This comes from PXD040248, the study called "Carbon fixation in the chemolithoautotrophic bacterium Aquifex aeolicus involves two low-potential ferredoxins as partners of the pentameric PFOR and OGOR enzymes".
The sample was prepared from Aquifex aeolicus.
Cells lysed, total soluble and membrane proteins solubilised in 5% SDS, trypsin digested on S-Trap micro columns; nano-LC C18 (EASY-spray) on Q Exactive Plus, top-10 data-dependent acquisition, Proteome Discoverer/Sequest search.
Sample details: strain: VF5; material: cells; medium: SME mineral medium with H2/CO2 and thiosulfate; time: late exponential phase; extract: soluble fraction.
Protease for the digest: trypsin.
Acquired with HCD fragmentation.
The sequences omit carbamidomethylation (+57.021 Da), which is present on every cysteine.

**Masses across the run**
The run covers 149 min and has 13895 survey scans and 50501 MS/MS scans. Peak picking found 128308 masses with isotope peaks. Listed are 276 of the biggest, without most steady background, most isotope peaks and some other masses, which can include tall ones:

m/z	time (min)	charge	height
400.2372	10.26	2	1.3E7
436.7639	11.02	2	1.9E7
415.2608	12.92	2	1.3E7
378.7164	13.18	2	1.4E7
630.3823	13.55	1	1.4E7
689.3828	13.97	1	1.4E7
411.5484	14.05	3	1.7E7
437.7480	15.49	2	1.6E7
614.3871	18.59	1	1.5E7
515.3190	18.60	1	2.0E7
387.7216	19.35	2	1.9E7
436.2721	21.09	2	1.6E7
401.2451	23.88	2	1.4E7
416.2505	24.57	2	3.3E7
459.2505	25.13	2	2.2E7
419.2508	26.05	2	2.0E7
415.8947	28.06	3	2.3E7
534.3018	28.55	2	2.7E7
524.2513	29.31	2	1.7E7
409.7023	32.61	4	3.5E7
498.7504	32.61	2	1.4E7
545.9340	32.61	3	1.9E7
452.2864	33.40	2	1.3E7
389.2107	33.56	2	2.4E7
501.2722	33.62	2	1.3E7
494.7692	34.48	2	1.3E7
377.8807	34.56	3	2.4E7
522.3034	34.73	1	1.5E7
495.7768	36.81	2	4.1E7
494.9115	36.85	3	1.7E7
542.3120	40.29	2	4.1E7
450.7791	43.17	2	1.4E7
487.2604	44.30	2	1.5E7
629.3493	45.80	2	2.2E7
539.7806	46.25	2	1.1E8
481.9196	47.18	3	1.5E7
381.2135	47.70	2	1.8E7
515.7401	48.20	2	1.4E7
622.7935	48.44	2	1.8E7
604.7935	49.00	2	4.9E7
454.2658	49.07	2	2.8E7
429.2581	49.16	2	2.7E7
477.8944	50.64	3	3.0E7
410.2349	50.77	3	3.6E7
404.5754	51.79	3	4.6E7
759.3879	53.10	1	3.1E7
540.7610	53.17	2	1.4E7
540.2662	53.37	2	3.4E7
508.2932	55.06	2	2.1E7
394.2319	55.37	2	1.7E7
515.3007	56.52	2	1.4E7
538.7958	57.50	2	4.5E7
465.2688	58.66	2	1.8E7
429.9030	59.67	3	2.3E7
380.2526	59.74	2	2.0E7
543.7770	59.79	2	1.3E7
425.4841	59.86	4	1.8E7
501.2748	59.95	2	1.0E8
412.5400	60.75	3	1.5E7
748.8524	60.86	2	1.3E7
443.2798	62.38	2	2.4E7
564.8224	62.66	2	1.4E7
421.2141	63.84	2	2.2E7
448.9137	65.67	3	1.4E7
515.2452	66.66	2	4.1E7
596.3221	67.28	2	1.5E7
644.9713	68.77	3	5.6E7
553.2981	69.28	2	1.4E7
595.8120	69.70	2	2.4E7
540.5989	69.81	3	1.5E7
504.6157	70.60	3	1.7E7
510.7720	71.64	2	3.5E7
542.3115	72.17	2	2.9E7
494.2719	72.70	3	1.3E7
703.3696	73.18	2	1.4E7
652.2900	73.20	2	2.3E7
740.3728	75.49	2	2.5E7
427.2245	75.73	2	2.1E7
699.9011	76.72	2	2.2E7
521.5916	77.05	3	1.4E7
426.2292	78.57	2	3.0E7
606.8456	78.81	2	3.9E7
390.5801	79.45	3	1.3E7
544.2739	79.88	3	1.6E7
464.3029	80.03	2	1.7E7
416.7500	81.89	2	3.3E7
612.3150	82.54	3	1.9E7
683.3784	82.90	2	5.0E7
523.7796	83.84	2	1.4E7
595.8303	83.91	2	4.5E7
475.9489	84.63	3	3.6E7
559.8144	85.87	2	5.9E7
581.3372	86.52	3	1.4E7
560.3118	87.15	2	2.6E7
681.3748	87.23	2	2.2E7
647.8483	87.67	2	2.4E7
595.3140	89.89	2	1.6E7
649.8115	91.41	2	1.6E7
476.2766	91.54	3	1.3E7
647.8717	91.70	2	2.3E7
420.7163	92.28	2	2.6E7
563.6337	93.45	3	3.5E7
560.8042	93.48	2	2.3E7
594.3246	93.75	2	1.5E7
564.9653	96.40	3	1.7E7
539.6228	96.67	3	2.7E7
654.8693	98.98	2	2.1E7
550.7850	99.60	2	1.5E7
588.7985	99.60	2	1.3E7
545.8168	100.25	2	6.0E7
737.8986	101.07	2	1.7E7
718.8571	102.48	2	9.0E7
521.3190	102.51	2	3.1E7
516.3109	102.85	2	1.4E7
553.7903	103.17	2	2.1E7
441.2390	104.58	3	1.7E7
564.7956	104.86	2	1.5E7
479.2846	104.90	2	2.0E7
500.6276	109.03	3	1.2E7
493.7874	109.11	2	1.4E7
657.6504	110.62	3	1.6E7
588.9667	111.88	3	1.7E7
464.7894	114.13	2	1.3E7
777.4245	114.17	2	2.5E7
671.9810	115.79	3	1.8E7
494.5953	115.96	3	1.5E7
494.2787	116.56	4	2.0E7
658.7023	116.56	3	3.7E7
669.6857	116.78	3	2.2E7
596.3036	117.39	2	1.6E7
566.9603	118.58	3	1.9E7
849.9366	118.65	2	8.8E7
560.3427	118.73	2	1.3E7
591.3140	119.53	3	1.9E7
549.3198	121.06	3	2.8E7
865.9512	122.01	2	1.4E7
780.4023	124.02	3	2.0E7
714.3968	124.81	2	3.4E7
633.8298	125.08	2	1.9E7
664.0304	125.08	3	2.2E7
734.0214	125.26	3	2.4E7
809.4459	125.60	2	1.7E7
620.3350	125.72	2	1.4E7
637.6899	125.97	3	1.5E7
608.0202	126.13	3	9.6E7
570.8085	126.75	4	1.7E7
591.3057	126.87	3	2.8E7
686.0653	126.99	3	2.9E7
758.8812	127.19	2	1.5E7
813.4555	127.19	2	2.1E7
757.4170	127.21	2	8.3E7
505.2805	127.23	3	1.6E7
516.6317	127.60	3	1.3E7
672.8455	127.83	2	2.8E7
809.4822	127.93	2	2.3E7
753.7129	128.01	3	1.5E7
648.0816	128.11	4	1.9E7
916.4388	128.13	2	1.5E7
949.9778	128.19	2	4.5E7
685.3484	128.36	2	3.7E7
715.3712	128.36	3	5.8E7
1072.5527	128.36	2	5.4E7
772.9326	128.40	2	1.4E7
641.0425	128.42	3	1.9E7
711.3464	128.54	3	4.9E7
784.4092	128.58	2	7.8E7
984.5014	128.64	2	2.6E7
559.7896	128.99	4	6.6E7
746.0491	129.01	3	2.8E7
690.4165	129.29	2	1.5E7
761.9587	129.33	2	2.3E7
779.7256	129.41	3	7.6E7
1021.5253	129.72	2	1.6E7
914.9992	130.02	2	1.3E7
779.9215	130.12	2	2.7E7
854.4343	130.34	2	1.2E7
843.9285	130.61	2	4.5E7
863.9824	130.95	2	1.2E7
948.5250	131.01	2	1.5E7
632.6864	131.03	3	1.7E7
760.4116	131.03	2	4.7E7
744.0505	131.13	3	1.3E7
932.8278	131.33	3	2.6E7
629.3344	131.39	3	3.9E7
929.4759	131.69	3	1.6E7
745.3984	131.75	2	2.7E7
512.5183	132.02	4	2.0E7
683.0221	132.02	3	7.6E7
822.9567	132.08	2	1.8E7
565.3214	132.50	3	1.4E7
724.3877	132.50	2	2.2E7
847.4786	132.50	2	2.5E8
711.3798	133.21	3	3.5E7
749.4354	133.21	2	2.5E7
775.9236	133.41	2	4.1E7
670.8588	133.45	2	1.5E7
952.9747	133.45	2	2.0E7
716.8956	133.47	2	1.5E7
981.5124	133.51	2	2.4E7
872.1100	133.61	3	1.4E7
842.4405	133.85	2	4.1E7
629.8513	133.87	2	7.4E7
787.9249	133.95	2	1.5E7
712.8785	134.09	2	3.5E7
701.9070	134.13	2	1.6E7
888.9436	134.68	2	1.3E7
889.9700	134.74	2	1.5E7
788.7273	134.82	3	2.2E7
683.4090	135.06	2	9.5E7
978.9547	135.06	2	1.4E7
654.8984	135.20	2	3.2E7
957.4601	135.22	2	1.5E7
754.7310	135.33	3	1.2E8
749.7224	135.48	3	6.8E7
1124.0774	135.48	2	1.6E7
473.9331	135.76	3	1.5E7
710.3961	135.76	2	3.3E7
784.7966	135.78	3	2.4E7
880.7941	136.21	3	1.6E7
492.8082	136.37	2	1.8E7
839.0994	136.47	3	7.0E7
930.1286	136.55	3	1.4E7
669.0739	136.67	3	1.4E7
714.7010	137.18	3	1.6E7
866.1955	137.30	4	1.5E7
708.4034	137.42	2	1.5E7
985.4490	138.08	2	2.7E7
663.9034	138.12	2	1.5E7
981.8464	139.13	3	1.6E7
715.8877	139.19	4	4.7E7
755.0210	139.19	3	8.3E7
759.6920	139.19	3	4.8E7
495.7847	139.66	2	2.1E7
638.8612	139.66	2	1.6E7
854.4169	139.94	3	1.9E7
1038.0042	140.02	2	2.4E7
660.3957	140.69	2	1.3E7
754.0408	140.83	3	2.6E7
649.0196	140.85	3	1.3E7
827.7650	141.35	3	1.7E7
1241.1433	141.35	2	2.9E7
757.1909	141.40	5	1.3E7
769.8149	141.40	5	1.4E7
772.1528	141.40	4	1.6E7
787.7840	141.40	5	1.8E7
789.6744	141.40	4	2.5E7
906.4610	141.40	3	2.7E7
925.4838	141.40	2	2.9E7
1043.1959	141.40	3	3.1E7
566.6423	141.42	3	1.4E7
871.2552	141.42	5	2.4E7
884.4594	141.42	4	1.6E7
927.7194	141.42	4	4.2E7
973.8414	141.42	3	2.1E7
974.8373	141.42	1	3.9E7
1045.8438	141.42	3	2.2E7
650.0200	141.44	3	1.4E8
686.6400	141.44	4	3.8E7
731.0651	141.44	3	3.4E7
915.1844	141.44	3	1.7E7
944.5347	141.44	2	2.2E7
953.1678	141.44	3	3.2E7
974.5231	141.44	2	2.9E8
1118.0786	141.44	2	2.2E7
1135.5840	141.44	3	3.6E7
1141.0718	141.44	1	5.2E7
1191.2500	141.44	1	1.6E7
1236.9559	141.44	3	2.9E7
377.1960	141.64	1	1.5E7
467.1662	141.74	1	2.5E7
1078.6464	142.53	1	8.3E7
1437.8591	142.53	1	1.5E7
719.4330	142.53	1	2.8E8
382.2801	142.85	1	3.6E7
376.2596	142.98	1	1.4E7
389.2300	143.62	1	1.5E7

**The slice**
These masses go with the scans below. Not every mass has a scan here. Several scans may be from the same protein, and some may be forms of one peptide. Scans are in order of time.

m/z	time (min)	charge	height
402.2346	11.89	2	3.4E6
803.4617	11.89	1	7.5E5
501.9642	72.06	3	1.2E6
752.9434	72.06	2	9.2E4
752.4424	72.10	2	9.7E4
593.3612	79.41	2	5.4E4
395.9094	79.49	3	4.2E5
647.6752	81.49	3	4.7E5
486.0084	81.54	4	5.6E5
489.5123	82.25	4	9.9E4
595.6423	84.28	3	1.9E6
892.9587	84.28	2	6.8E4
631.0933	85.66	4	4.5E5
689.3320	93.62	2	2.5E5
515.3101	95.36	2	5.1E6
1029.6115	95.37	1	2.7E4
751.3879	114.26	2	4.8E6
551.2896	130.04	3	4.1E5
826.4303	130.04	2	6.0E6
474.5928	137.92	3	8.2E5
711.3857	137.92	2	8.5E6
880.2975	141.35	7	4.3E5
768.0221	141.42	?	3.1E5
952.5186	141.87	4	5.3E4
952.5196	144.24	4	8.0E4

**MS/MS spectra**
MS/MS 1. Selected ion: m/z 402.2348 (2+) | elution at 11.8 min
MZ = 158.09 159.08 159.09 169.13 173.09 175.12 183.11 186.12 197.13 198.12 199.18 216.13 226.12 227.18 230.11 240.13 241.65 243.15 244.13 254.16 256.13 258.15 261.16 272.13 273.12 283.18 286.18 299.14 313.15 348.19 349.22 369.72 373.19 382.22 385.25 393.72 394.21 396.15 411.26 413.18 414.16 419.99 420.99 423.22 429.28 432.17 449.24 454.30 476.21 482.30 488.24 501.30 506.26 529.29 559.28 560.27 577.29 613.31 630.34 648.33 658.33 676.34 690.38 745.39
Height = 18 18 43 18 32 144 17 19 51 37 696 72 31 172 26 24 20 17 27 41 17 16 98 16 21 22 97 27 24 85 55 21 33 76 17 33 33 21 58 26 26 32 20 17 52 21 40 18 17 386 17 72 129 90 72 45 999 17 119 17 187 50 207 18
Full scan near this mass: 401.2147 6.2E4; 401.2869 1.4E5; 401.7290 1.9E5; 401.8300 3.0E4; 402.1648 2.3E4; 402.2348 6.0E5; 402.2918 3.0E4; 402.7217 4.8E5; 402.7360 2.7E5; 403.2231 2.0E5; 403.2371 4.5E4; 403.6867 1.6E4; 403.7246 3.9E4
Marked peaks: 261.16 y2 +NK | 348.19 y3 +S | 449.24 y4 +T | 506.26 y5 +G | 577.29 y6 +A | 690.38 y7 +I | 227.18 b2 +II | 243.15 y2-H2O | 244.13 y2-NH3 | 488.24 y5-H2O | 559.28 y6-H2O | 560.27 y6-NH3 | 199.18 a2 | 393.72 prec-NH3²⁺ | 159.08 internal GT | 230.11 internal AGT
Best match: IIAGTSNK, 99%
Protein: Ribose-phosphate pyrophosphokinase (prs, O67556)

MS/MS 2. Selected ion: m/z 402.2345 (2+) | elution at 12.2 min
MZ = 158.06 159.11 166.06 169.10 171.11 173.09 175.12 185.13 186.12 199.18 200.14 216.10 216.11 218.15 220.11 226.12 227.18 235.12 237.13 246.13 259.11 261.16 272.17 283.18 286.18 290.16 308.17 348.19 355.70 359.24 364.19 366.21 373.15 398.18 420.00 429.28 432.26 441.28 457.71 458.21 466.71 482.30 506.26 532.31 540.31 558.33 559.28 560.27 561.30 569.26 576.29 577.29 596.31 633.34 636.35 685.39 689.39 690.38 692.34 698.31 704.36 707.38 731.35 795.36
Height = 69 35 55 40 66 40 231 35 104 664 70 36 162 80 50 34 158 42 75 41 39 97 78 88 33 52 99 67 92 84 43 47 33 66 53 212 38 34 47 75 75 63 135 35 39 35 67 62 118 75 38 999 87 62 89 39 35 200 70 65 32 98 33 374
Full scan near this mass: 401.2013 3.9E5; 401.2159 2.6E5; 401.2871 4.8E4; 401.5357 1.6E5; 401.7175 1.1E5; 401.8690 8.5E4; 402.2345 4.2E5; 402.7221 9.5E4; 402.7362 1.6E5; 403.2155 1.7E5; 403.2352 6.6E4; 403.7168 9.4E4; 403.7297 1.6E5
The same precursor as scan 1 and at about the same time. Shared peaks include that scan's b2, y2, y3, y5, y6 and y7.
Marked peaks: 261.16 y2 +NK | 348.19 y3 +S | 506.26 y5 +GT | 577.29 y6 +A | 690.38 y7 +I | 227.18 b2 +II | 560.27 y6-NH3 | 199.18 a2 | 185.13 internal IA
Best match: IIAGTSNK, 99%
Protein: Ribose-phosphate pyrophosphokinase (prs, O67556)

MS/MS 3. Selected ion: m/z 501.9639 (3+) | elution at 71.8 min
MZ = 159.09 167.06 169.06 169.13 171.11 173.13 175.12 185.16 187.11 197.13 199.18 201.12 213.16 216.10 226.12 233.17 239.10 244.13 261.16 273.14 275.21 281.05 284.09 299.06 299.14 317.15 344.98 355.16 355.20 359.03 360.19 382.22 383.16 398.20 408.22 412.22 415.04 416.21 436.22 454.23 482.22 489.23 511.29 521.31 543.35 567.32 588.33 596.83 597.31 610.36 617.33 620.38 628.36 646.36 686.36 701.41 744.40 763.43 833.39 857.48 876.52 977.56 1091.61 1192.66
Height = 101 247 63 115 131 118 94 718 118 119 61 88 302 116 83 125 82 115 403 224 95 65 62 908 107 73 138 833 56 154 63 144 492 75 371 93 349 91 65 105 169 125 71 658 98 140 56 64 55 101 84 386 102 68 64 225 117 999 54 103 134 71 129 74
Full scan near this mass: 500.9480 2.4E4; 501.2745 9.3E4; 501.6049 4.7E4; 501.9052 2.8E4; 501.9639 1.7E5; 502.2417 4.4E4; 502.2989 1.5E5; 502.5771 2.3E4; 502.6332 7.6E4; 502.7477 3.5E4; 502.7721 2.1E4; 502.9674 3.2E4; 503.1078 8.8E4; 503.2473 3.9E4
Marked peaks: 275.21 y2 +KK | 567.32 y4 +YE | 763.43 y6 +PV | 382.22 y6²⁺ | 876.52 y7 +L | 977.56 y8 +T | 1091.61 y9 +N | 1192.66 y10 +T | 596.83 y10²⁺ | 646.36 y11²⁺ +V | 213.16 b2 +VI | 628.36 b6 | 610.36 b6-H2O | 185.16 a2 | 299.14 internal TNT-H2O | 317.15 internal TNT | 360.19 internal PVY | 416.21 internal VTNT | 489.23 internal PVYE | 617.33 internal PVYEK
Best match: VIVTNTLPVYEKK, 99%
Protein: Ribose-phosphate pyrophosphokinase (prs, O67556)

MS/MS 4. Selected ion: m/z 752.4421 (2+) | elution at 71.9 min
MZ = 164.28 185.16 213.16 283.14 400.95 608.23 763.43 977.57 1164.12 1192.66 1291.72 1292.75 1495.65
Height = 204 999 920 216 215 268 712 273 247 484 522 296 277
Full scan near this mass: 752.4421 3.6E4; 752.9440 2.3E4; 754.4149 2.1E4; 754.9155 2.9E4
The same neutral mass as scan 3, at another charge and at about the same time. The peaks in common include that scan's b2, y6, y8 and y10.
Marked peaks: 763.43 y6 | 977.57 y8 +TL | 1192.66 y10 +TN | 1291.72 y11 +V | 213.16 b2 +VI | 185.16 a2
Best match: VIVTNTLPVYEKK, 90%
Protein: Ribose-phosphate pyrophosphokinase (prs, O67556)

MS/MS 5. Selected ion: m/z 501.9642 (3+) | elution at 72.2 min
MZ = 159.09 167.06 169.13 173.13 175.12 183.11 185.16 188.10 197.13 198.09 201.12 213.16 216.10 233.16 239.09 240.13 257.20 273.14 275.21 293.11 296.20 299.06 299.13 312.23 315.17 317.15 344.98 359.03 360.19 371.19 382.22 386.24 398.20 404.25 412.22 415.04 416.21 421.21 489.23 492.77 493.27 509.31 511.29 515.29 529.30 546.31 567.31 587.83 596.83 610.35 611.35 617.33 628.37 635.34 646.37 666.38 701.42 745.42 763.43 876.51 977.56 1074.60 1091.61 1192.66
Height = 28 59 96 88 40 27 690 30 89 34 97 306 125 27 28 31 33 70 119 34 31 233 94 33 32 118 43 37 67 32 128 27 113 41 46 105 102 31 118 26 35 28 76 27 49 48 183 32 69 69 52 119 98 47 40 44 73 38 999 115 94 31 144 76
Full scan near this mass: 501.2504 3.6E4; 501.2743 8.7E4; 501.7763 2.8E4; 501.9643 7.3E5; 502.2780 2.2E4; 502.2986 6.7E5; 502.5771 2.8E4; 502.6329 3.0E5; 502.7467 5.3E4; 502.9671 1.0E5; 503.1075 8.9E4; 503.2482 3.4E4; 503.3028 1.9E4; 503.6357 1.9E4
Same precursor as scan 3 and at about the same time. Recurring here: scan 3's y6, y6²⁺, y7, y8, y9, y10, y10²⁺ and y11²⁺.
Marked peaks: 275.21 y2 +KK | 404.25 y3 +E | 567.31 y4 +Y | 666.38 y5 +V | 763.43 y6 +P | 382.22 y6²⁺ | 876.51 y7 +L | 977.56 y8 +T | 1091.61 y9 +N | 546.31 y9²⁺ | 1192.66 y10 +T | 596.83 y10²⁺ | 646.37 y11²⁺ +V | 213.16 b2 +VI | 312.23 b3 +V | 628.37 b6 +TNT | 257.20 y2-H2O | 386.24 y3-H2O | 745.42 y6-H2O | 587.83 y10-H2O²⁺ | 509.31 b5-H2O | 610.35 b6-H2O | 185.16 a2 | 169.13 internal PV-CO | 173.13 internal VT-CO | 183.11 internal VT-H2O | 188.10 internal TN-CO | 197.13 internal PV | 198.09 internal TN-H2O | 201.12 internal VT | 216.10 internal TN | 293.11 internal YE | 299.13 internal TNT-H2O | 315.17 internal VTN | 317.15 internal TNT | 360.19 internal PVY | 416.21 internal VTNT | 421.21 internal YEK | 489.23 internal PVYE | 617.33 internal PVYEK
Best match: VIVTNTLPVYEKK, 99%
Protein: Ribose-phosphate pyrophosphokinase (prs, O67556)

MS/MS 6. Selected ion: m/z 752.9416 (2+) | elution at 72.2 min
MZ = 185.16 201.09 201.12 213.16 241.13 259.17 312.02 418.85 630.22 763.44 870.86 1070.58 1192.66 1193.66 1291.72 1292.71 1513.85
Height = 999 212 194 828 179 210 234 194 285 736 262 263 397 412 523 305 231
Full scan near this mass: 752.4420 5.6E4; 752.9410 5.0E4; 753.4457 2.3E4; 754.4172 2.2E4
Marked peaks: 763.44 y6 | 1192.66 y10 | 1291.72 y11 +V | 213.16 b2 +VI | 185.16 a2 | 201.12 internal VT | 1193.66 y10 iso1
Best match: VIVTNTLPVYEKK picked at isotope +1, 80%
Protein: Ribose-phosphate pyrophosphokinase (prs, O67556), if the peptide is right

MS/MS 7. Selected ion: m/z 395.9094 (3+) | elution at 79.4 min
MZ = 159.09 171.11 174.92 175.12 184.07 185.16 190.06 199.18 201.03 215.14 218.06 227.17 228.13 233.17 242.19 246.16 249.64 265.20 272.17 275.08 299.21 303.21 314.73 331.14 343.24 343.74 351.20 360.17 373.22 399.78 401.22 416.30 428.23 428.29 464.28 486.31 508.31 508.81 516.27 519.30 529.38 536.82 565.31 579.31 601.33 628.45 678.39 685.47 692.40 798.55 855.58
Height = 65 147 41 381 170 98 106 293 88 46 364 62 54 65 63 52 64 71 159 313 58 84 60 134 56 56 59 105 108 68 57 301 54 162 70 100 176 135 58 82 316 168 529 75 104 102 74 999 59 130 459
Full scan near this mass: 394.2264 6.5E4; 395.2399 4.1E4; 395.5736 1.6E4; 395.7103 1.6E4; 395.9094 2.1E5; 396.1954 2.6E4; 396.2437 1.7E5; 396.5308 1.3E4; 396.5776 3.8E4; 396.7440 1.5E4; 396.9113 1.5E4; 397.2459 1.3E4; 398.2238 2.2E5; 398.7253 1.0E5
Marked peaks: 175.12 y1 +R | 303.21 y2 +K | 416.30 y3 +L | 529.38 y4 +I | 265.20 y4²⁺ | 628.45 y5 +V | 314.73 y5²⁺ | 685.47 y6 +G | 343.24 y6²⁺ | 798.55 y7 +I | 399.78 y7²⁺ | 855.58 y8 +G | 428.29 y8²⁺ | 508.31 y9²⁺ +C | 536.82 y10²⁺ +G | 171.11 b2 +LG | 331.14 b3 +C | 190.06 internal GC-CO | 199.18 internal IL-CO | 218.06 internal GC | 227.17 internal IL | 228.13 internal GIG | 242.19 internal LK | 275.08 internal GCG
Best match: LGCGIGVILKR, 99%
Protein: Ribose-phosphate pyrophosphokinase (prs, O67556)

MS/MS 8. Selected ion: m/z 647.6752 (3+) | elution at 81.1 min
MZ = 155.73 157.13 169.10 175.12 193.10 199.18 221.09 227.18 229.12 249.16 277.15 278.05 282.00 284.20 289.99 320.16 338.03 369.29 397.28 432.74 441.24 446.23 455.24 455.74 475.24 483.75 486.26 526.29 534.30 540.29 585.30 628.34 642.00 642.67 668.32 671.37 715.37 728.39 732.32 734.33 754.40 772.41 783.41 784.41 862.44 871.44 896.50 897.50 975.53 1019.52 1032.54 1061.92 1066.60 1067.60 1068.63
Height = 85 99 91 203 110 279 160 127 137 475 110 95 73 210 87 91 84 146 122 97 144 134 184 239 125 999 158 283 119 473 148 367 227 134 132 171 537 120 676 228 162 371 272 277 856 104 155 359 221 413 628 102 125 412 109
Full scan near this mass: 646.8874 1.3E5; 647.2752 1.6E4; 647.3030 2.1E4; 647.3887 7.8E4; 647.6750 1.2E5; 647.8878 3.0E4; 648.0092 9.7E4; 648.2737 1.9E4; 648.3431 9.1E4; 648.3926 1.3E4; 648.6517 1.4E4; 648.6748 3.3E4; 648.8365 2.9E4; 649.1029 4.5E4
Marked peaks: 175.12 y1 +R | 628.34 y6 | 715.37 y7 +S | 862.44 y8 +F | 975.53 y9 +I | 1032.54 y10 +G | 585.30 y11²⁺ +H | 671.37 b6 | 772.41 b7 +T | 455.24 b8²⁺ +H | 483.75 b9²⁺ +G | 540.29 b10²⁺ +I | 277.15 y5-H2O²⁺ | 754.40 b7-H2O | 446.23 b8-H2O²⁺ | 475.24 b9-NH3²⁺ | 642.00 prec-NH3³⁺ | 169.10 internal PA | 229.12 internal VE
Best match: RVIACATHGIFSGPAVER, 90%
Protein: Ribose-phosphate pyrophosphokinase (prs, O67556)
Likely co-fragmented peptide: LIGILGQNSLHK, 2+, precursor 646.89. Ions: 227.18 b2 | 284.20 b3 | 397.28 b4 | 783.41 y7 | 896.50 y8 | 1066.60 y10

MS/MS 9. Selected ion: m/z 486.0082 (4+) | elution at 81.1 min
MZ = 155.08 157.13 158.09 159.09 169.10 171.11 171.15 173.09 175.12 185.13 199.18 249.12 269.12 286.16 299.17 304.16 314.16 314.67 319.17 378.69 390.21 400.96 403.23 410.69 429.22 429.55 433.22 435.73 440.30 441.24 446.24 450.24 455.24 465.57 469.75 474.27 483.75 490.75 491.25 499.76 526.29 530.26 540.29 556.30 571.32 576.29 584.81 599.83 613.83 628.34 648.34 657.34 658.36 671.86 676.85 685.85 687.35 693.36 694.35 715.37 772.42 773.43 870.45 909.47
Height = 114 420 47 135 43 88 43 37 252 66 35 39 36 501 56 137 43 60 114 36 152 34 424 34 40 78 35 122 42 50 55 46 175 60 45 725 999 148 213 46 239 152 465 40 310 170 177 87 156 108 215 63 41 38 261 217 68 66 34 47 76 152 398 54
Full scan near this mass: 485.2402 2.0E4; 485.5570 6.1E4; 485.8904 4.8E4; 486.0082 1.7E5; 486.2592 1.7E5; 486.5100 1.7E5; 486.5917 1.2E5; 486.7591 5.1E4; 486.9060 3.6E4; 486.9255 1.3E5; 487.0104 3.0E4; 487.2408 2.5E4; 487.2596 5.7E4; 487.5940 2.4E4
The same neutral mass as scan 8, at another charge and at about the same time. Shared peaks include scan 8's b7, b8²⁺, b9²⁺, b10²⁺, y1, y6 and y7.
Marked peaks: 175.12 y1 +R | 304.16 y2 +E | 403.23 y3 +V | 474.27 y4 +A | 571.32 y5 +P | 286.16 y5²⁺ | 628.34 y6 +G | 314.67 y6²⁺ | 715.37 y7 +S | 440.30 b4 | 772.42 b7 +CAT | 909.47 b8 +H | 455.24 b8²⁺ | 483.75 b9²⁺ +G | 540.29 b10²⁺ +I | 613.83 b11²⁺ +F | 657.34 b12²⁺ +S | 685.85 b13²⁺ +G | 158.09 y1-NH3 | 446.24 b8-H2O²⁺ | 648.34 b12-H2O²⁺ | 676.85 b13-H2O²⁺ | 155.08 internal GP | 157.13 internal IA-CO | 169.10 internal PA | 171.11 internal GI | 173.09 internal AT | 185.13 internal IA
Best match: RVIACATHGIFSGPAVER, 99%
Protein: Ribose-phosphate pyrophosphokinase (prs, O67556)

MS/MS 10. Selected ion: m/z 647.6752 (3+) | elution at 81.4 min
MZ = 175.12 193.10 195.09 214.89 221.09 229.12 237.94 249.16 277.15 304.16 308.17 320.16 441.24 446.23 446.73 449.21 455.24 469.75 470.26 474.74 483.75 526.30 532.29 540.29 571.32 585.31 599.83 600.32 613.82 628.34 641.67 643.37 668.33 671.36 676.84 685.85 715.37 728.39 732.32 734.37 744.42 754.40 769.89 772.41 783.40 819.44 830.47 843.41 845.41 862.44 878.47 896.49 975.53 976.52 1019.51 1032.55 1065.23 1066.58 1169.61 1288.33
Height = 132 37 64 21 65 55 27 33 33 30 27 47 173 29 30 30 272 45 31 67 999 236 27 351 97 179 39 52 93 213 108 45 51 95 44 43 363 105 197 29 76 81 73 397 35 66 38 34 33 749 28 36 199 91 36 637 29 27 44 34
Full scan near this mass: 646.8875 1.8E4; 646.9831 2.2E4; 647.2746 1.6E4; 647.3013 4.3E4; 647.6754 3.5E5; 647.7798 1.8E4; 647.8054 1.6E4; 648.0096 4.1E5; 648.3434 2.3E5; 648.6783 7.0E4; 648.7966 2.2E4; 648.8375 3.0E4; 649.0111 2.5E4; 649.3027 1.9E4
Same precursor as scan 8 and at about the same time. Shared peaks include that scan's b10²⁺, y1, y6, y7, y8, y9, y10 and y11²⁺.
Marked peaks: 175.12 y1 +R | 304.16 y2 +E | 571.32 y5 +PAV | 628.34 y6 +G | 715.37 y7 +S | 862.44 y8 +F | 975.53 y9 +I | 1032.55 y10 +G | 1169.61 y11 +H | 585.31 y11²⁺ | 600.32 b5 | 671.36 b6 +A | 772.41 b7 +T | 455.24 b8²⁺ +H | 483.75 b9²⁺ +G | 540.29 b10²⁺ +I | 613.82 b11²⁺ +F | 685.85 b13²⁺ +SG | 734.37 b14²⁺ +P | 769.89 b15²⁺ +A | 819.44 b16²⁺ +V | 277.15 y5-H2O²⁺ | 845.41 y8-NH3 | 754.40 b7-H2O | 446.23 b8-H2O²⁺ | 446.73 b8-NH3²⁺ | 474.74 b9-H2O²⁺ | 676.84 b13-H2O²⁺ | 643.37 a6 | 744.42 a7 | 641.67 prec-H2O³⁺ | 195.09 internal HG | 229.12 internal VE | 308.17 internal HGI
Best match: RVIACATHGIFSGPAVER, 99%
Protein: Ribose-phosphate pyrophosphokinase (prs, O67556)

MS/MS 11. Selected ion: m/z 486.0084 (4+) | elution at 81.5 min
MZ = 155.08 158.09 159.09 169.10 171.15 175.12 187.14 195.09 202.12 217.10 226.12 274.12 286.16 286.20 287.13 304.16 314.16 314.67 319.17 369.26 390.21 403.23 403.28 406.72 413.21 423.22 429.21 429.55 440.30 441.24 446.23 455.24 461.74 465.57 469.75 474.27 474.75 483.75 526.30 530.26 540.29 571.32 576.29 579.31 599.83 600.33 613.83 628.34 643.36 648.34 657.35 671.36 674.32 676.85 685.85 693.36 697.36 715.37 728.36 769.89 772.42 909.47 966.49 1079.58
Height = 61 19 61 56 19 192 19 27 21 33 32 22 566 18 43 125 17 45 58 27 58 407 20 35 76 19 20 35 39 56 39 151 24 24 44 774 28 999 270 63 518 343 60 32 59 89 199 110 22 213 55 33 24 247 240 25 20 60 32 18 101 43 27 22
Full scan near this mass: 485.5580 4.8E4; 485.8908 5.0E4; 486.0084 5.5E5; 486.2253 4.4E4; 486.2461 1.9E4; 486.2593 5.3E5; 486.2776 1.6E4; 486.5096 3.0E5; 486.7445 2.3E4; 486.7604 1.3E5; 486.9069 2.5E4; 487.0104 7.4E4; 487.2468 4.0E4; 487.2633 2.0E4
The same neutral mass as scan 8, at another charge and at about the same time. The peaks in common include that scan's b6, b7, b8²⁺, b9²⁺, b10²⁺, y1, y6 and y7.
Marked peaks: 175.12 y1 +R | 304.16 y2 +E | 403.23 y3 +V | 202.12 y3²⁺ | 474.27 y4 +A | 571.32 y5 +P | 286.16 y5²⁺ | 628.34 y6 +G | 314.67 y6²⁺ | 715.37 y7 +S | 369.26 b3 +RVI | 440.30 b4 +A | 600.33 b5 +C | 671.36 b6 +A | 772.42 b7 +T | 909.47 b8 +H | 455.24 b8²⁺ | 966.49 b9 +G | 483.75 b9²⁺ | 1079.58 b10 +I | 540.29 b10²⁺ | 613.83 b11²⁺ +F | 657.35 b12²⁺ +S | 685.85 b13²⁺ +G | 769.89 b15²⁺ +PA | 158.09 y1-NH3 | 287.13 y2-NH3 | 697.36 y7-H2O | 446.23 b8-H2O²⁺ | 474.75 b9-H2O²⁺ | 648.34 b12-H2O²⁺ | 676.85 b13-H2O²⁺ | 155.08 internal GP | 169.10 internal PA | 195.09 internal HG | 226.12 internal GPA
Best match: RVIACATHGIFSGPAVER, 99%
Protein: Ribose-phosphate pyrophosphokinase (prs, O67556)

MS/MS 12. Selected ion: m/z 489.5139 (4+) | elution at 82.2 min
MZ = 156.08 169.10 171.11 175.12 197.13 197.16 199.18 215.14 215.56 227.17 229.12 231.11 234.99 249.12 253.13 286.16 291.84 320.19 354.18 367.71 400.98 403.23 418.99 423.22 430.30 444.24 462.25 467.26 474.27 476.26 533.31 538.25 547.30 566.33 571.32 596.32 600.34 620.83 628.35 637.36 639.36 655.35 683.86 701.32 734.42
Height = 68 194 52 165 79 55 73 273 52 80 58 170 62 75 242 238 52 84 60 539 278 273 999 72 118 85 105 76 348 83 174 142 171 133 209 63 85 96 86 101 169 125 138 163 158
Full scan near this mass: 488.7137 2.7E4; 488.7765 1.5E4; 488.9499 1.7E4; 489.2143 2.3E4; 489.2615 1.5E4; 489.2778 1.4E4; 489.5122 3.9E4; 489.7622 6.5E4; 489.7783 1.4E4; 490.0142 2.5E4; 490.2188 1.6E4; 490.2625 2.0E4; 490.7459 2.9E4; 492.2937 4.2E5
Marked peaks: 175.12 y1 +R | 403.23 y3 +VE | 474.27 y4 +A | 571.32 y5 +P | 286.16 y5²⁺ | 628.35 y6 +G | 462.25 b8²⁺ | 547.30 b10²⁺ +GI | 620.83 b11²⁺ +F | 229.12 y4-NH3²⁺ | 655.35 b12-H2O²⁺ | 683.86 b13-H2O²⁺
Best match: R(me)VIACATHGIFSGPAVER, 35%
Protein: Ribose-phosphate pyrophosphokinase (prs, O67556), if the peptide is right

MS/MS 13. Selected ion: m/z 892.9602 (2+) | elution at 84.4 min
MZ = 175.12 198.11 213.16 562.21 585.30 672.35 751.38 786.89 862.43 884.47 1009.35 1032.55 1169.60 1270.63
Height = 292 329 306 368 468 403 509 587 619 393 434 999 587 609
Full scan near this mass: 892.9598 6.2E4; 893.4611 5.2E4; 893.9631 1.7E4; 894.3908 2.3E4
Relative to scan 8, the neutral mass is about 156.10 Da lighter. Recurring here: that scan's y1, y8, y10 and y11²⁺.
Marked peaks: 175.12 y1 +R | 862.43 y8 | 1032.55 y10 +GI | 1169.60 y11 +H | 585.30 y11²⁺ | 751.38 y14²⁺ +CAT | 786.89 y15²⁺ +A | 213.16 b2 +VI
Best match: VIACATHGIFSGPAVER, 90%
Protein: Ribose-phosphate pyrophosphokinase (prs, O67556)

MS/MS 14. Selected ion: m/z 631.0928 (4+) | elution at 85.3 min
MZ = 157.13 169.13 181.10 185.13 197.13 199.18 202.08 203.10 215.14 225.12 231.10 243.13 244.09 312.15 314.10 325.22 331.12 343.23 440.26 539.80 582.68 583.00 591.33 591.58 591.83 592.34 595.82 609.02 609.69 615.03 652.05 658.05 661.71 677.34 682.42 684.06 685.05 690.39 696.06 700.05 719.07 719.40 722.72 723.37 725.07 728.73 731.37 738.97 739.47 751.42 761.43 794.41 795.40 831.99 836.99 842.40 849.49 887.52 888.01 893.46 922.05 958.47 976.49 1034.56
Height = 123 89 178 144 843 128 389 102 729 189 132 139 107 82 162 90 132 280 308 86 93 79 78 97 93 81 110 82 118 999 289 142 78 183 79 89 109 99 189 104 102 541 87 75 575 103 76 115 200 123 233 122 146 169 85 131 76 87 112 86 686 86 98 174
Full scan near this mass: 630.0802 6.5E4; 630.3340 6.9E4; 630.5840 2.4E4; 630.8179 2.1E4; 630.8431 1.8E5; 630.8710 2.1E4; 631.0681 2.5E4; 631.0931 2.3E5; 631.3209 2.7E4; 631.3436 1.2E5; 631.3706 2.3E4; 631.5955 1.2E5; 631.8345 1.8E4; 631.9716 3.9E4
Marked peaks: no ion series assigned
Best match: no reliable match

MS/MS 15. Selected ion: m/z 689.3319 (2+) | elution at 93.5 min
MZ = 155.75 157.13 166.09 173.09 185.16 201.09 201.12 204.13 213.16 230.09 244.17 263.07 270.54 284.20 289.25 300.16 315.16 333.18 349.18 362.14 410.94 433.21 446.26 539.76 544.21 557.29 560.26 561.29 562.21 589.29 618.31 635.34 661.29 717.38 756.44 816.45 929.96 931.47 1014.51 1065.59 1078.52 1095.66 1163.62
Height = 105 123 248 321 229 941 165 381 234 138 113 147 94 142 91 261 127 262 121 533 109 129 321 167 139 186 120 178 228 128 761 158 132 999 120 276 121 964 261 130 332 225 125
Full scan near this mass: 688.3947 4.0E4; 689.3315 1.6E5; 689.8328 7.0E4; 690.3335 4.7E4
Marked peaks: 204.13 y2 +GK | 333.18 y3 +E | 446.26 y4 +I | 561.29 y5 +D | 618.31 y6 +G | 717.38 y7 +V | 816.45 y8 +V | 931.47 y9 +D | 1078.52 y10 +M(ox) | 539.76 y10²⁺ | 589.29 y11²⁺ +V | 201.09 b2 +AE | 300.16 b3 +V | 562.21 b5 +M(ox)D | 661.29 b6 +V | 315.16 y3-H2O | 1014.51 y10-CH4SO | 557.29 y11-CH4SO²⁺ | 544.21 b5-H2O | 173.09 a2 | 263.07 internal M(ox)D | 362.14 internal VM(ox)D
Best match: AEVM(ox)DVVGDIEGK, 99%
Protein: Ribose-phosphate pyrophosphokinase (prs, O67556)

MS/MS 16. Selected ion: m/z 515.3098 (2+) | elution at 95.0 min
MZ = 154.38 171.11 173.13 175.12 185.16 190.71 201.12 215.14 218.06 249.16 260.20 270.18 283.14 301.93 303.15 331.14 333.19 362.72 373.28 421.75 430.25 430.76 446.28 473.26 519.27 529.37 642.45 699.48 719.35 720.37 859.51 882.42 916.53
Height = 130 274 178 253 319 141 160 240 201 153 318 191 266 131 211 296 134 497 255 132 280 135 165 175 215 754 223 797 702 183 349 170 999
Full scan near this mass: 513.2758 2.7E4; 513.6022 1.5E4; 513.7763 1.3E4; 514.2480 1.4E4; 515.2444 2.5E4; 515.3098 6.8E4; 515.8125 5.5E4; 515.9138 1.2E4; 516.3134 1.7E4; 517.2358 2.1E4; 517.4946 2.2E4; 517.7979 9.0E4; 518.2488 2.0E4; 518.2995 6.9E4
Compared with scan 7, this peptide measures about 156.10 Da lighter. Shared peaks include scan 7's b2 and b3. Shifted by that mass: that scan's y3 to 260.20 (y2 here), y4 to 373.28 (y3 here), y6 to 529.37 (y5 here), y7 to 642.45 (y6 here), y8 to 699.48 (y7 here).
Marked peaks: 260.20 y2 +LK | 373.28 y3 +I | 529.37 y5 +GV | 642.45 y6 +I | 699.48 y7 +G | 859.51 y8 +C | 430.25 y8²⁺ | 916.53 y9 +G | 171.11 b2 +LG | 331.14 b3 +C | 421.75 y8-NH3²⁺ | 303.15 a3 | 218.06 internal GC | 270.18 internal IGV
Best match: LGCGIGVILK, 99%
Protein: Ribose-phosphate pyrophosphokinase (prs, O67556)

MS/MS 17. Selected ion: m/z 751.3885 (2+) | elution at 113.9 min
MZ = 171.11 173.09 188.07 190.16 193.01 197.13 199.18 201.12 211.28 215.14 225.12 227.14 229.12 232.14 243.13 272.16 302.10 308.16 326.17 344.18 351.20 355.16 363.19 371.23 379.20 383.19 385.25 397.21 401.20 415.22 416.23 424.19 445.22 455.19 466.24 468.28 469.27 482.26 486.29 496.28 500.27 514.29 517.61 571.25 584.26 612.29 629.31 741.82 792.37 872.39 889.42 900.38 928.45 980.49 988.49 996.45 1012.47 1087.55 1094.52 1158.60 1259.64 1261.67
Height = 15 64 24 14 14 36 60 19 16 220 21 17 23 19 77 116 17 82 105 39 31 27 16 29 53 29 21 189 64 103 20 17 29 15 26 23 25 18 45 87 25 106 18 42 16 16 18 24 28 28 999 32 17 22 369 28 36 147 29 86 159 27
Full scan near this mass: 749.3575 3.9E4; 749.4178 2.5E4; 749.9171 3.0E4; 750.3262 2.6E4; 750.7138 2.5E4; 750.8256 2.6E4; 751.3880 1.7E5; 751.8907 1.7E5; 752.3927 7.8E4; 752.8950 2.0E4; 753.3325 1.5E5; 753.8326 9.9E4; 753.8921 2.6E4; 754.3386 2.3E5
Marked peaks: 232.14 y2 +GR | 466.24 y4 +AY | 629.31 y5 +Y | 792.37 y6 +Y | 889.42 y7 +P | 445.22 y7²⁺ | 988.49 y8 +V | 1087.55 y9 +V | 1158.60 y10 +A | 1259.64 y11 +T | 243.13 b2 +EI | 344.18 b3 +T | 415.22 b4 +A | 514.29 b5 +V | 612.29 y5-NH3 | 872.39 y7-NH3 | 225.12 b2-H2O | 326.17 b3-H2O | 397.21 b4-H2O | 496.28 b5-H2O | 215.14 a2 | 486.29 a5 | 171.11 internal AV | 173.09 internal TA | 197.13 internal VP | 272.16 internal TAV | 371.23 internal TAVV | 385.25 internal ITAV | 455.19 internal YAYG
Best match: EITAVVPYYAYGR, 99%
Protein: Ribose-phosphate pyrophosphokinase (prs, O67556)

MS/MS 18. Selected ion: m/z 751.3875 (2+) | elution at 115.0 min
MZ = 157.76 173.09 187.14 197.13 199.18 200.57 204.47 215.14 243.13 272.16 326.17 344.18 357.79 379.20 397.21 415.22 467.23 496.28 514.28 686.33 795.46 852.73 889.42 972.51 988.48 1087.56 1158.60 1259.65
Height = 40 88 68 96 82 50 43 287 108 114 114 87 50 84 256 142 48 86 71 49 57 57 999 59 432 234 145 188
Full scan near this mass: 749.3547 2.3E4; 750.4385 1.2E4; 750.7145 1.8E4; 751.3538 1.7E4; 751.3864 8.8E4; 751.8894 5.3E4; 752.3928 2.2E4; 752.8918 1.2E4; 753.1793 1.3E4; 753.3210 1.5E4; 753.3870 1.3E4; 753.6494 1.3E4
The same precursor as scan 17. Shared peaks include that scan's b3, b4, b5, y7, y8, y9, y10 and y11.
Marked peaks: 889.42 y7 | 988.48 y8 +V | 1087.56 y9 +V | 1158.60 y10 +A | 1259.65 y11 +T | 243.13 b2 +EI | 344.18 b3 +T | 415.22 b4 +A | 514.28 b5 +V | 326.17 b3-H2O | 397.21 b4-H2O | 496.28 b5-H2O | 215.14 a2 | 173.09 internal TA | 197.13 internal VP | 272.16 internal TAV
Best match: EITAVVPYYAYGR, 90%
Protein: Ribose-phosphate pyrophosphokinase (prs, O67556)

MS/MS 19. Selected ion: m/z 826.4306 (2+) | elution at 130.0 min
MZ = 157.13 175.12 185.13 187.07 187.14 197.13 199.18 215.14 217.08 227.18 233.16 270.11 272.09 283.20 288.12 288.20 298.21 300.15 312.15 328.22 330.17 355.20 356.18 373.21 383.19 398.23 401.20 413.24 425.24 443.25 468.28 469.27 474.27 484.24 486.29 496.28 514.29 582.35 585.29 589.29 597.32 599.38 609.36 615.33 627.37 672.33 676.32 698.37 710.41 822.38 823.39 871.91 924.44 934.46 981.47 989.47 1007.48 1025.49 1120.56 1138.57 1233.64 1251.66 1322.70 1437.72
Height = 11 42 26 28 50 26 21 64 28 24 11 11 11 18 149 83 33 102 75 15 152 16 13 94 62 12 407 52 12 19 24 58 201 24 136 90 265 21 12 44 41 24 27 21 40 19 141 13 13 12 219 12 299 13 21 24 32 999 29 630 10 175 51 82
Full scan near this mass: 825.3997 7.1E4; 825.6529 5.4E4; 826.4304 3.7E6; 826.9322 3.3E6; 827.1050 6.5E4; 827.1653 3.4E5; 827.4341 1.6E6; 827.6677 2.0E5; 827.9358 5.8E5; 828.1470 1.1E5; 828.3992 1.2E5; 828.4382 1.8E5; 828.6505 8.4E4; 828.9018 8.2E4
Marked peaks: 175.12 y1 +R | 288.20 y2 +I | 474.27 y4 +GE | 589.29 y5 +D | 676.32 y6 +S | 823.39 y7 +F | 924.44 y8 +T | 1025.49 y9 +T | 1138.57 y10 +I | 1251.66 y11 +L | 1322.70 y12 +A | 1437.72 y13 +D | 215.14 b2 +LT | 330.17 b3 +D | 401.20 b4 +A | 514.29 b5 +L | 627.37 b6 +I | 1007.48 y9-H2O | 1120.56 y10-H2O | 1233.64 y11-H2O | 197.13 b2-H2O | 312.15 b3-H2O | 383.19 b4-H2O | 496.28 b5-H2O | 609.36 b6-H2O | 710.41 b7-H2O | 187.14 a2 | 373.21 a4 | 486.29 a5 | 599.38 a6 | 157.13 internal AL-CO | 185.13 internal AL | 187.07 internal DA | 199.18 internal LI-CO | 217.08 internal TD | 227.18 internal LI | 270.11 internal TDA-H2O | 288.12 internal TDA | 298.21 internal ALI | 300.15 internal DAL | 328.22 internal LIT | 413.24 internal DALI
Best match: LTDALITTFSDGEIR, 99%
Protein: Ribose-phosphate pyrophosphokinase (prs, O67556)

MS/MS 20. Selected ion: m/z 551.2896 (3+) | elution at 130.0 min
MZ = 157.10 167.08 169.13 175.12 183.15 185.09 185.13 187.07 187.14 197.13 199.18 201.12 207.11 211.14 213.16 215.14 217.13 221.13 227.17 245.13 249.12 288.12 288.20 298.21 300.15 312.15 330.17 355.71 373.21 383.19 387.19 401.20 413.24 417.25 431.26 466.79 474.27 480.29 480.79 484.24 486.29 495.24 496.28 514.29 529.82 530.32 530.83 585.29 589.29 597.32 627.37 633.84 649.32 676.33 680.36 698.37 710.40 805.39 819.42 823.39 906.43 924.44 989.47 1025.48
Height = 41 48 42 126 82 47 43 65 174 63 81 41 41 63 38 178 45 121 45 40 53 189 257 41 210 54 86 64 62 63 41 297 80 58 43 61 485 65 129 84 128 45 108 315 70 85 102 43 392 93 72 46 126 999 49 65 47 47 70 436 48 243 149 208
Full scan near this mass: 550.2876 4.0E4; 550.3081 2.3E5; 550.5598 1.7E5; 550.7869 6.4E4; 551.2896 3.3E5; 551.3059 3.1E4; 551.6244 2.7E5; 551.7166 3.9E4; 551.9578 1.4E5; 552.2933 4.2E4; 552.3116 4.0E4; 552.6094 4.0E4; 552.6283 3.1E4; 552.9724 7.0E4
The same neutral mass as scan 19, at another charge and at about the same time. Shared peaks include scan 19's y1, y2, y4, y5, y6, y7, y8 and y9.
Marked peaks: 175.12 y1 +R | 288.20 y2 +I | 417.25 y3 +E | 474.27 y4 +G | 589.29 y5 +D | 676.33 y6 +S | 823.39 y7 +F | 924.44 y8 +T | 1025.48 y9 +T | 215.14 b2 +LT | 330.17 b3 +D | 401.20 b4 +A | 514.29 b5 +L | 627.37 b6 +I | 805.39 y7-H2O | 906.43 y8-H2O | 197.13 b2-H2O | 312.15 b3-H2O | 383.19 b4-H2O | 496.28 b5-H2O | 710.40 b7-H2O | 187.14 a2 | 373.21 a4 | 486.29 a5 | 185.13 internal AL | 187.07 internal DA | 199.18 internal LI-CO | 221.13 internal TF-CO | 227.17 internal LI | 249.12 internal TF | 288.12 internal TDA | 298.21 internal ALI | 300.15 internal DAL | 413.24 internal DALI
Best match: LTDALITTFSDGEIR, 99%
Protein: Ribose-phosphate pyrophosphokinase (prs, O67556)

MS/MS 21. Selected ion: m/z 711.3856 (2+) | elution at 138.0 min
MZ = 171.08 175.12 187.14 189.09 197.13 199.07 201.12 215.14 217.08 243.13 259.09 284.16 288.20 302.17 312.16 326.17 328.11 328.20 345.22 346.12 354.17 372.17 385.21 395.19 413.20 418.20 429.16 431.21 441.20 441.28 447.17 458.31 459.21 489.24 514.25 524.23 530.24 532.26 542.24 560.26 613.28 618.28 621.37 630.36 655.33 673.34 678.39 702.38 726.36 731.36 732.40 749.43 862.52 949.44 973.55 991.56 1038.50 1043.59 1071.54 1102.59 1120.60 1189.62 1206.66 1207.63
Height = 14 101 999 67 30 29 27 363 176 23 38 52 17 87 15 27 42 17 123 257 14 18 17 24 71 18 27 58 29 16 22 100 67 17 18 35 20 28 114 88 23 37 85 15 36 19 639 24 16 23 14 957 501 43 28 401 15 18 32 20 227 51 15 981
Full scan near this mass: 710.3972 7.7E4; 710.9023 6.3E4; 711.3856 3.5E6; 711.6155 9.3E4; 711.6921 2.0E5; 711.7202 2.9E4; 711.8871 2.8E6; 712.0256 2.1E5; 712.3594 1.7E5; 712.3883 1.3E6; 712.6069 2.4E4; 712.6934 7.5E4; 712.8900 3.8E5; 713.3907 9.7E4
Marked peaks: 175.12 y1 +R | 288.20 y2 +L | 345.22 y3 +G | 458.31 y4 +L | 621.37 y5 +Y | 678.39 y6 +G | 749.43 y7 +A | 862.52 y8 +I | 991.56 y9 +E | 1120.60 y10 +E | 1207.63 y11 +S | 215.14 b2 +TL | 302.17 b3 +S | 431.21 b4 +E | 560.26 b5 +E | 673.34 b6 +I | 328.20 y3-NH3 | 441.28 y4-NH3 | 732.40 y7-NH3 | 973.55 y9-H2O | 1102.59 y10-H2O | 1189.62 y11-H2O | 197.13 b2-H2O | 284.16 b3-H2O | 413.20 b4-H2O | 542.24 b5-H2O | 655.33 b6-H2O | 726.36 b7-H2O | 187.14 a2 | 532.26 a5 | 702.38 prec-H2O²⁺ | 189.09 internal SE-CO | 199.07 internal SE-H2O | 201.12 internal LS | 217.08 internal SE | 243.13 internal EI | 259.09 internal EE | 328.11 internal SEE-H2O | 346.12 internal SEE | 354.17 internal EEI-H2O | 372.17 internal EEI | 459.21 internal LSEE
Best match: TLSEEIAGYLGLR, 99%
Protein: Ribose-phosphate pyrophosphokinase (prs, O67556)

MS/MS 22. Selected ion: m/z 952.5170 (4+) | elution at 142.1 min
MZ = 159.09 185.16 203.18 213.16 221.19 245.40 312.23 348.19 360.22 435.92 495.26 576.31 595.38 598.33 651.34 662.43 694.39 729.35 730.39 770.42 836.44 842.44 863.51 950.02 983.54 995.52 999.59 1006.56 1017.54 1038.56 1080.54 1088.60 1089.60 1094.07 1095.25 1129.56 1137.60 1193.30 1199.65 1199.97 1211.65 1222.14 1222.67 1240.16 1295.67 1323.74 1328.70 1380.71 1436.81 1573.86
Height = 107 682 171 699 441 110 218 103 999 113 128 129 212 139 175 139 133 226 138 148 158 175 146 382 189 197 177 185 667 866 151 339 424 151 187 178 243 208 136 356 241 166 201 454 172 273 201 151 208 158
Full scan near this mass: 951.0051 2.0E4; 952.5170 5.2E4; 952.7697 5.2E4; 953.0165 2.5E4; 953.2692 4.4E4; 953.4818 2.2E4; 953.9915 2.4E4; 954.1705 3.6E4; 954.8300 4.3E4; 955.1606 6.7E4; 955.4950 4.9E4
Marked peaks: 729.35 y5 | 842.44 y6 +L | 1038.56 y8 +PV | 1222.67 y10 +AI | 1323.74 y11 +T | 1436.81 y12 +L | 1573.86 y13 +H | 950.02 y16²⁺ +PVE | 1006.56 y17²⁺ +I | 1137.60 y19²⁺ +FD | 213.16 b2 +VI | 312.23 b3 +V | 863.51 b8 | 1088.60 b10 +PQ | 1328.70 b24²⁺ | 1211.65 b32³⁺ | 185.16 a2 | 576.31 internal PVEHL | 1089.60 b10 iso1
Best match: VIVVDLHSPQIQGFFDIPVEHLTAIPVLYDYIR, 99%
Protein: Ribose-phosphate pyrophosphokinase (prs, O67556)

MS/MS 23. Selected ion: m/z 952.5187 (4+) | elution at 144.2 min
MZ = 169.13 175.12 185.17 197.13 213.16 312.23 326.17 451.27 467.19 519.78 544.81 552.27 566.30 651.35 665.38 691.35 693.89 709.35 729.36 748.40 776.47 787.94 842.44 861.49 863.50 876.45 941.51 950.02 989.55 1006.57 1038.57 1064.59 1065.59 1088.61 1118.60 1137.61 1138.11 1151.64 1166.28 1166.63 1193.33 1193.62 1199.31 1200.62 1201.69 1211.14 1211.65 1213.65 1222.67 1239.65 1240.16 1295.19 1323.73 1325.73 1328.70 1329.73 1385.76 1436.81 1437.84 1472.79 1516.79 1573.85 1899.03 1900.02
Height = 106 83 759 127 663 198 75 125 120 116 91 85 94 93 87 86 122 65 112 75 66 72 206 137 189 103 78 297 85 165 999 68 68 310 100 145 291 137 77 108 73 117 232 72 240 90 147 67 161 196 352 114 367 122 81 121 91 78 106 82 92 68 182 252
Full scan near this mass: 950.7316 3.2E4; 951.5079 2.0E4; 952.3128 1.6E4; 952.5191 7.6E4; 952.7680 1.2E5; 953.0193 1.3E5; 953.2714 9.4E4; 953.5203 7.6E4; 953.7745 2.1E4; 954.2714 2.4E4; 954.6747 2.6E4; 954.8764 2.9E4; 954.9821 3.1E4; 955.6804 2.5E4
Same precursor as scan 22, but 2 min later. Shared peaks include scan 22's y8, y10, y11, y12, y13, y16²⁺, y17²⁺ and y19²⁺.
Marked peaks: 175.12 y1 +R | 451.27 y3 +YI | 566.30 y4 +D | 729.36 y5 +Y | 842.44 y6 +L | 941.51 y7 +V | 1038.57 y8 +P | 519.78 y8²⁺ | 1151.64 y9 +I | 1222.67 y10 +A | 1323.73 y11 +T | 1436.81 y12 +L | 1573.85 y13 +H | 1899.03 y16 +PVE | 950.02 y16²⁺ | 1006.57 y17²⁺ +I | 1137.61 y19²⁺ +FD | 1211.14 y20²⁺ +F | 1239.65 y21²⁺ +G | 1472.79 y25²⁺ | 213.16 b2 +VI | 312.23 b3 +V | 776.47 b7 | 863.50 b8 +S | 1088.61 b10 +PQ | 544.81 b10²⁺ | 1201.69 b11 +I | 665.38 b12²⁺ +Q | 693.89 b13²⁺ +G | 1328.70 b24²⁺ | 1211.65 b32³⁺ | 1295.19 y22-NH3²⁺ | 185.17 a2 | 169.13 internal PV-CO | 197.13 internal PV | 326.17 internal DIP | 467.19 internal GFFD | 1138.11 y19²⁺ iso1 | 1240.16 y21²⁺ iso1
Best match: VIVVDLHSPQIQGFFDIPVEHLTAIPVLYDYIR, 99%
Protein: Ribose-phosphate pyrophosphokinase (prs, O67556)

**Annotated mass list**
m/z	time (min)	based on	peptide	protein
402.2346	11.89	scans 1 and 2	IIAGTSNK	prs
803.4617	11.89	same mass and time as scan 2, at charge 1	IIAGTSNK	prs
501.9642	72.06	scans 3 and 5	VIVTNTLPVYEKK	prs
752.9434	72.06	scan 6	VIVTNTLPVYEKK picked at isotope +1 (uncertain)	prs, if the peptide is right
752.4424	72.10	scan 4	VIVTNTLPVYEKK	prs
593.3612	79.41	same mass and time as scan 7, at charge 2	LGCGIGVILKR	prs
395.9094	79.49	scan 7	LGCGIGVILKR	prs
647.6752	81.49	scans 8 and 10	RVIACATHGIFSGPAVER	prs
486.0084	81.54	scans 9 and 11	RVIACATHGIFSGPAVER	prs
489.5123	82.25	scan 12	R(me)VIACATHGIFSGPAVER (only a guess)	prs, if the peptide is right
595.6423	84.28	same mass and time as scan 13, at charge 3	VIACATHGIFSGPAVER	prs
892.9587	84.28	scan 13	VIACATHGIFSGPAVER	prs
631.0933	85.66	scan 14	unlabelled	-
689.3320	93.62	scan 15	AEVM(ox)DVVGDIEGK	prs
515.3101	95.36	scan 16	LGCGIGVILK	prs
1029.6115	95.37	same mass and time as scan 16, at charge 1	LGCGIGVILK	prs
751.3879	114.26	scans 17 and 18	EITAVVPYYAYGR	prs
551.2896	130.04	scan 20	LTDALITTFSDGEIR	prs
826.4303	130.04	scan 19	LTDALITTFSDGEIR	prs
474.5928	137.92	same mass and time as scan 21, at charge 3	TLSEEIAGYLGLR	prs
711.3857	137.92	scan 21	TLSEEIAGYLGLR	prs
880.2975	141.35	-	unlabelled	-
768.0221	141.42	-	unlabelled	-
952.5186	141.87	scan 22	VIVVDLHSPQIQGFFDIPVEHLTAIPVLYDYIR	prs
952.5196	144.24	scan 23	VIVVDLHSPQIQGFFDIPVEHLTAIPVLYDYIR	prs

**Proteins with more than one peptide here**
- Scans 1, 2, 3, 4, 5, 7, 8, 9, 10, 11, 13, 15, 16, 17, 18, 19, 20, 21, 22 and 23: 11 peptides of Ribose-phosphate pyrophosphokinase (prs, O67556). These scans cover residues 6-41, 84-96, 124-156, 184-194, 201-213, 242-259 and 268-280 of its 311 residues. Scans 6 and 12 may belong here too.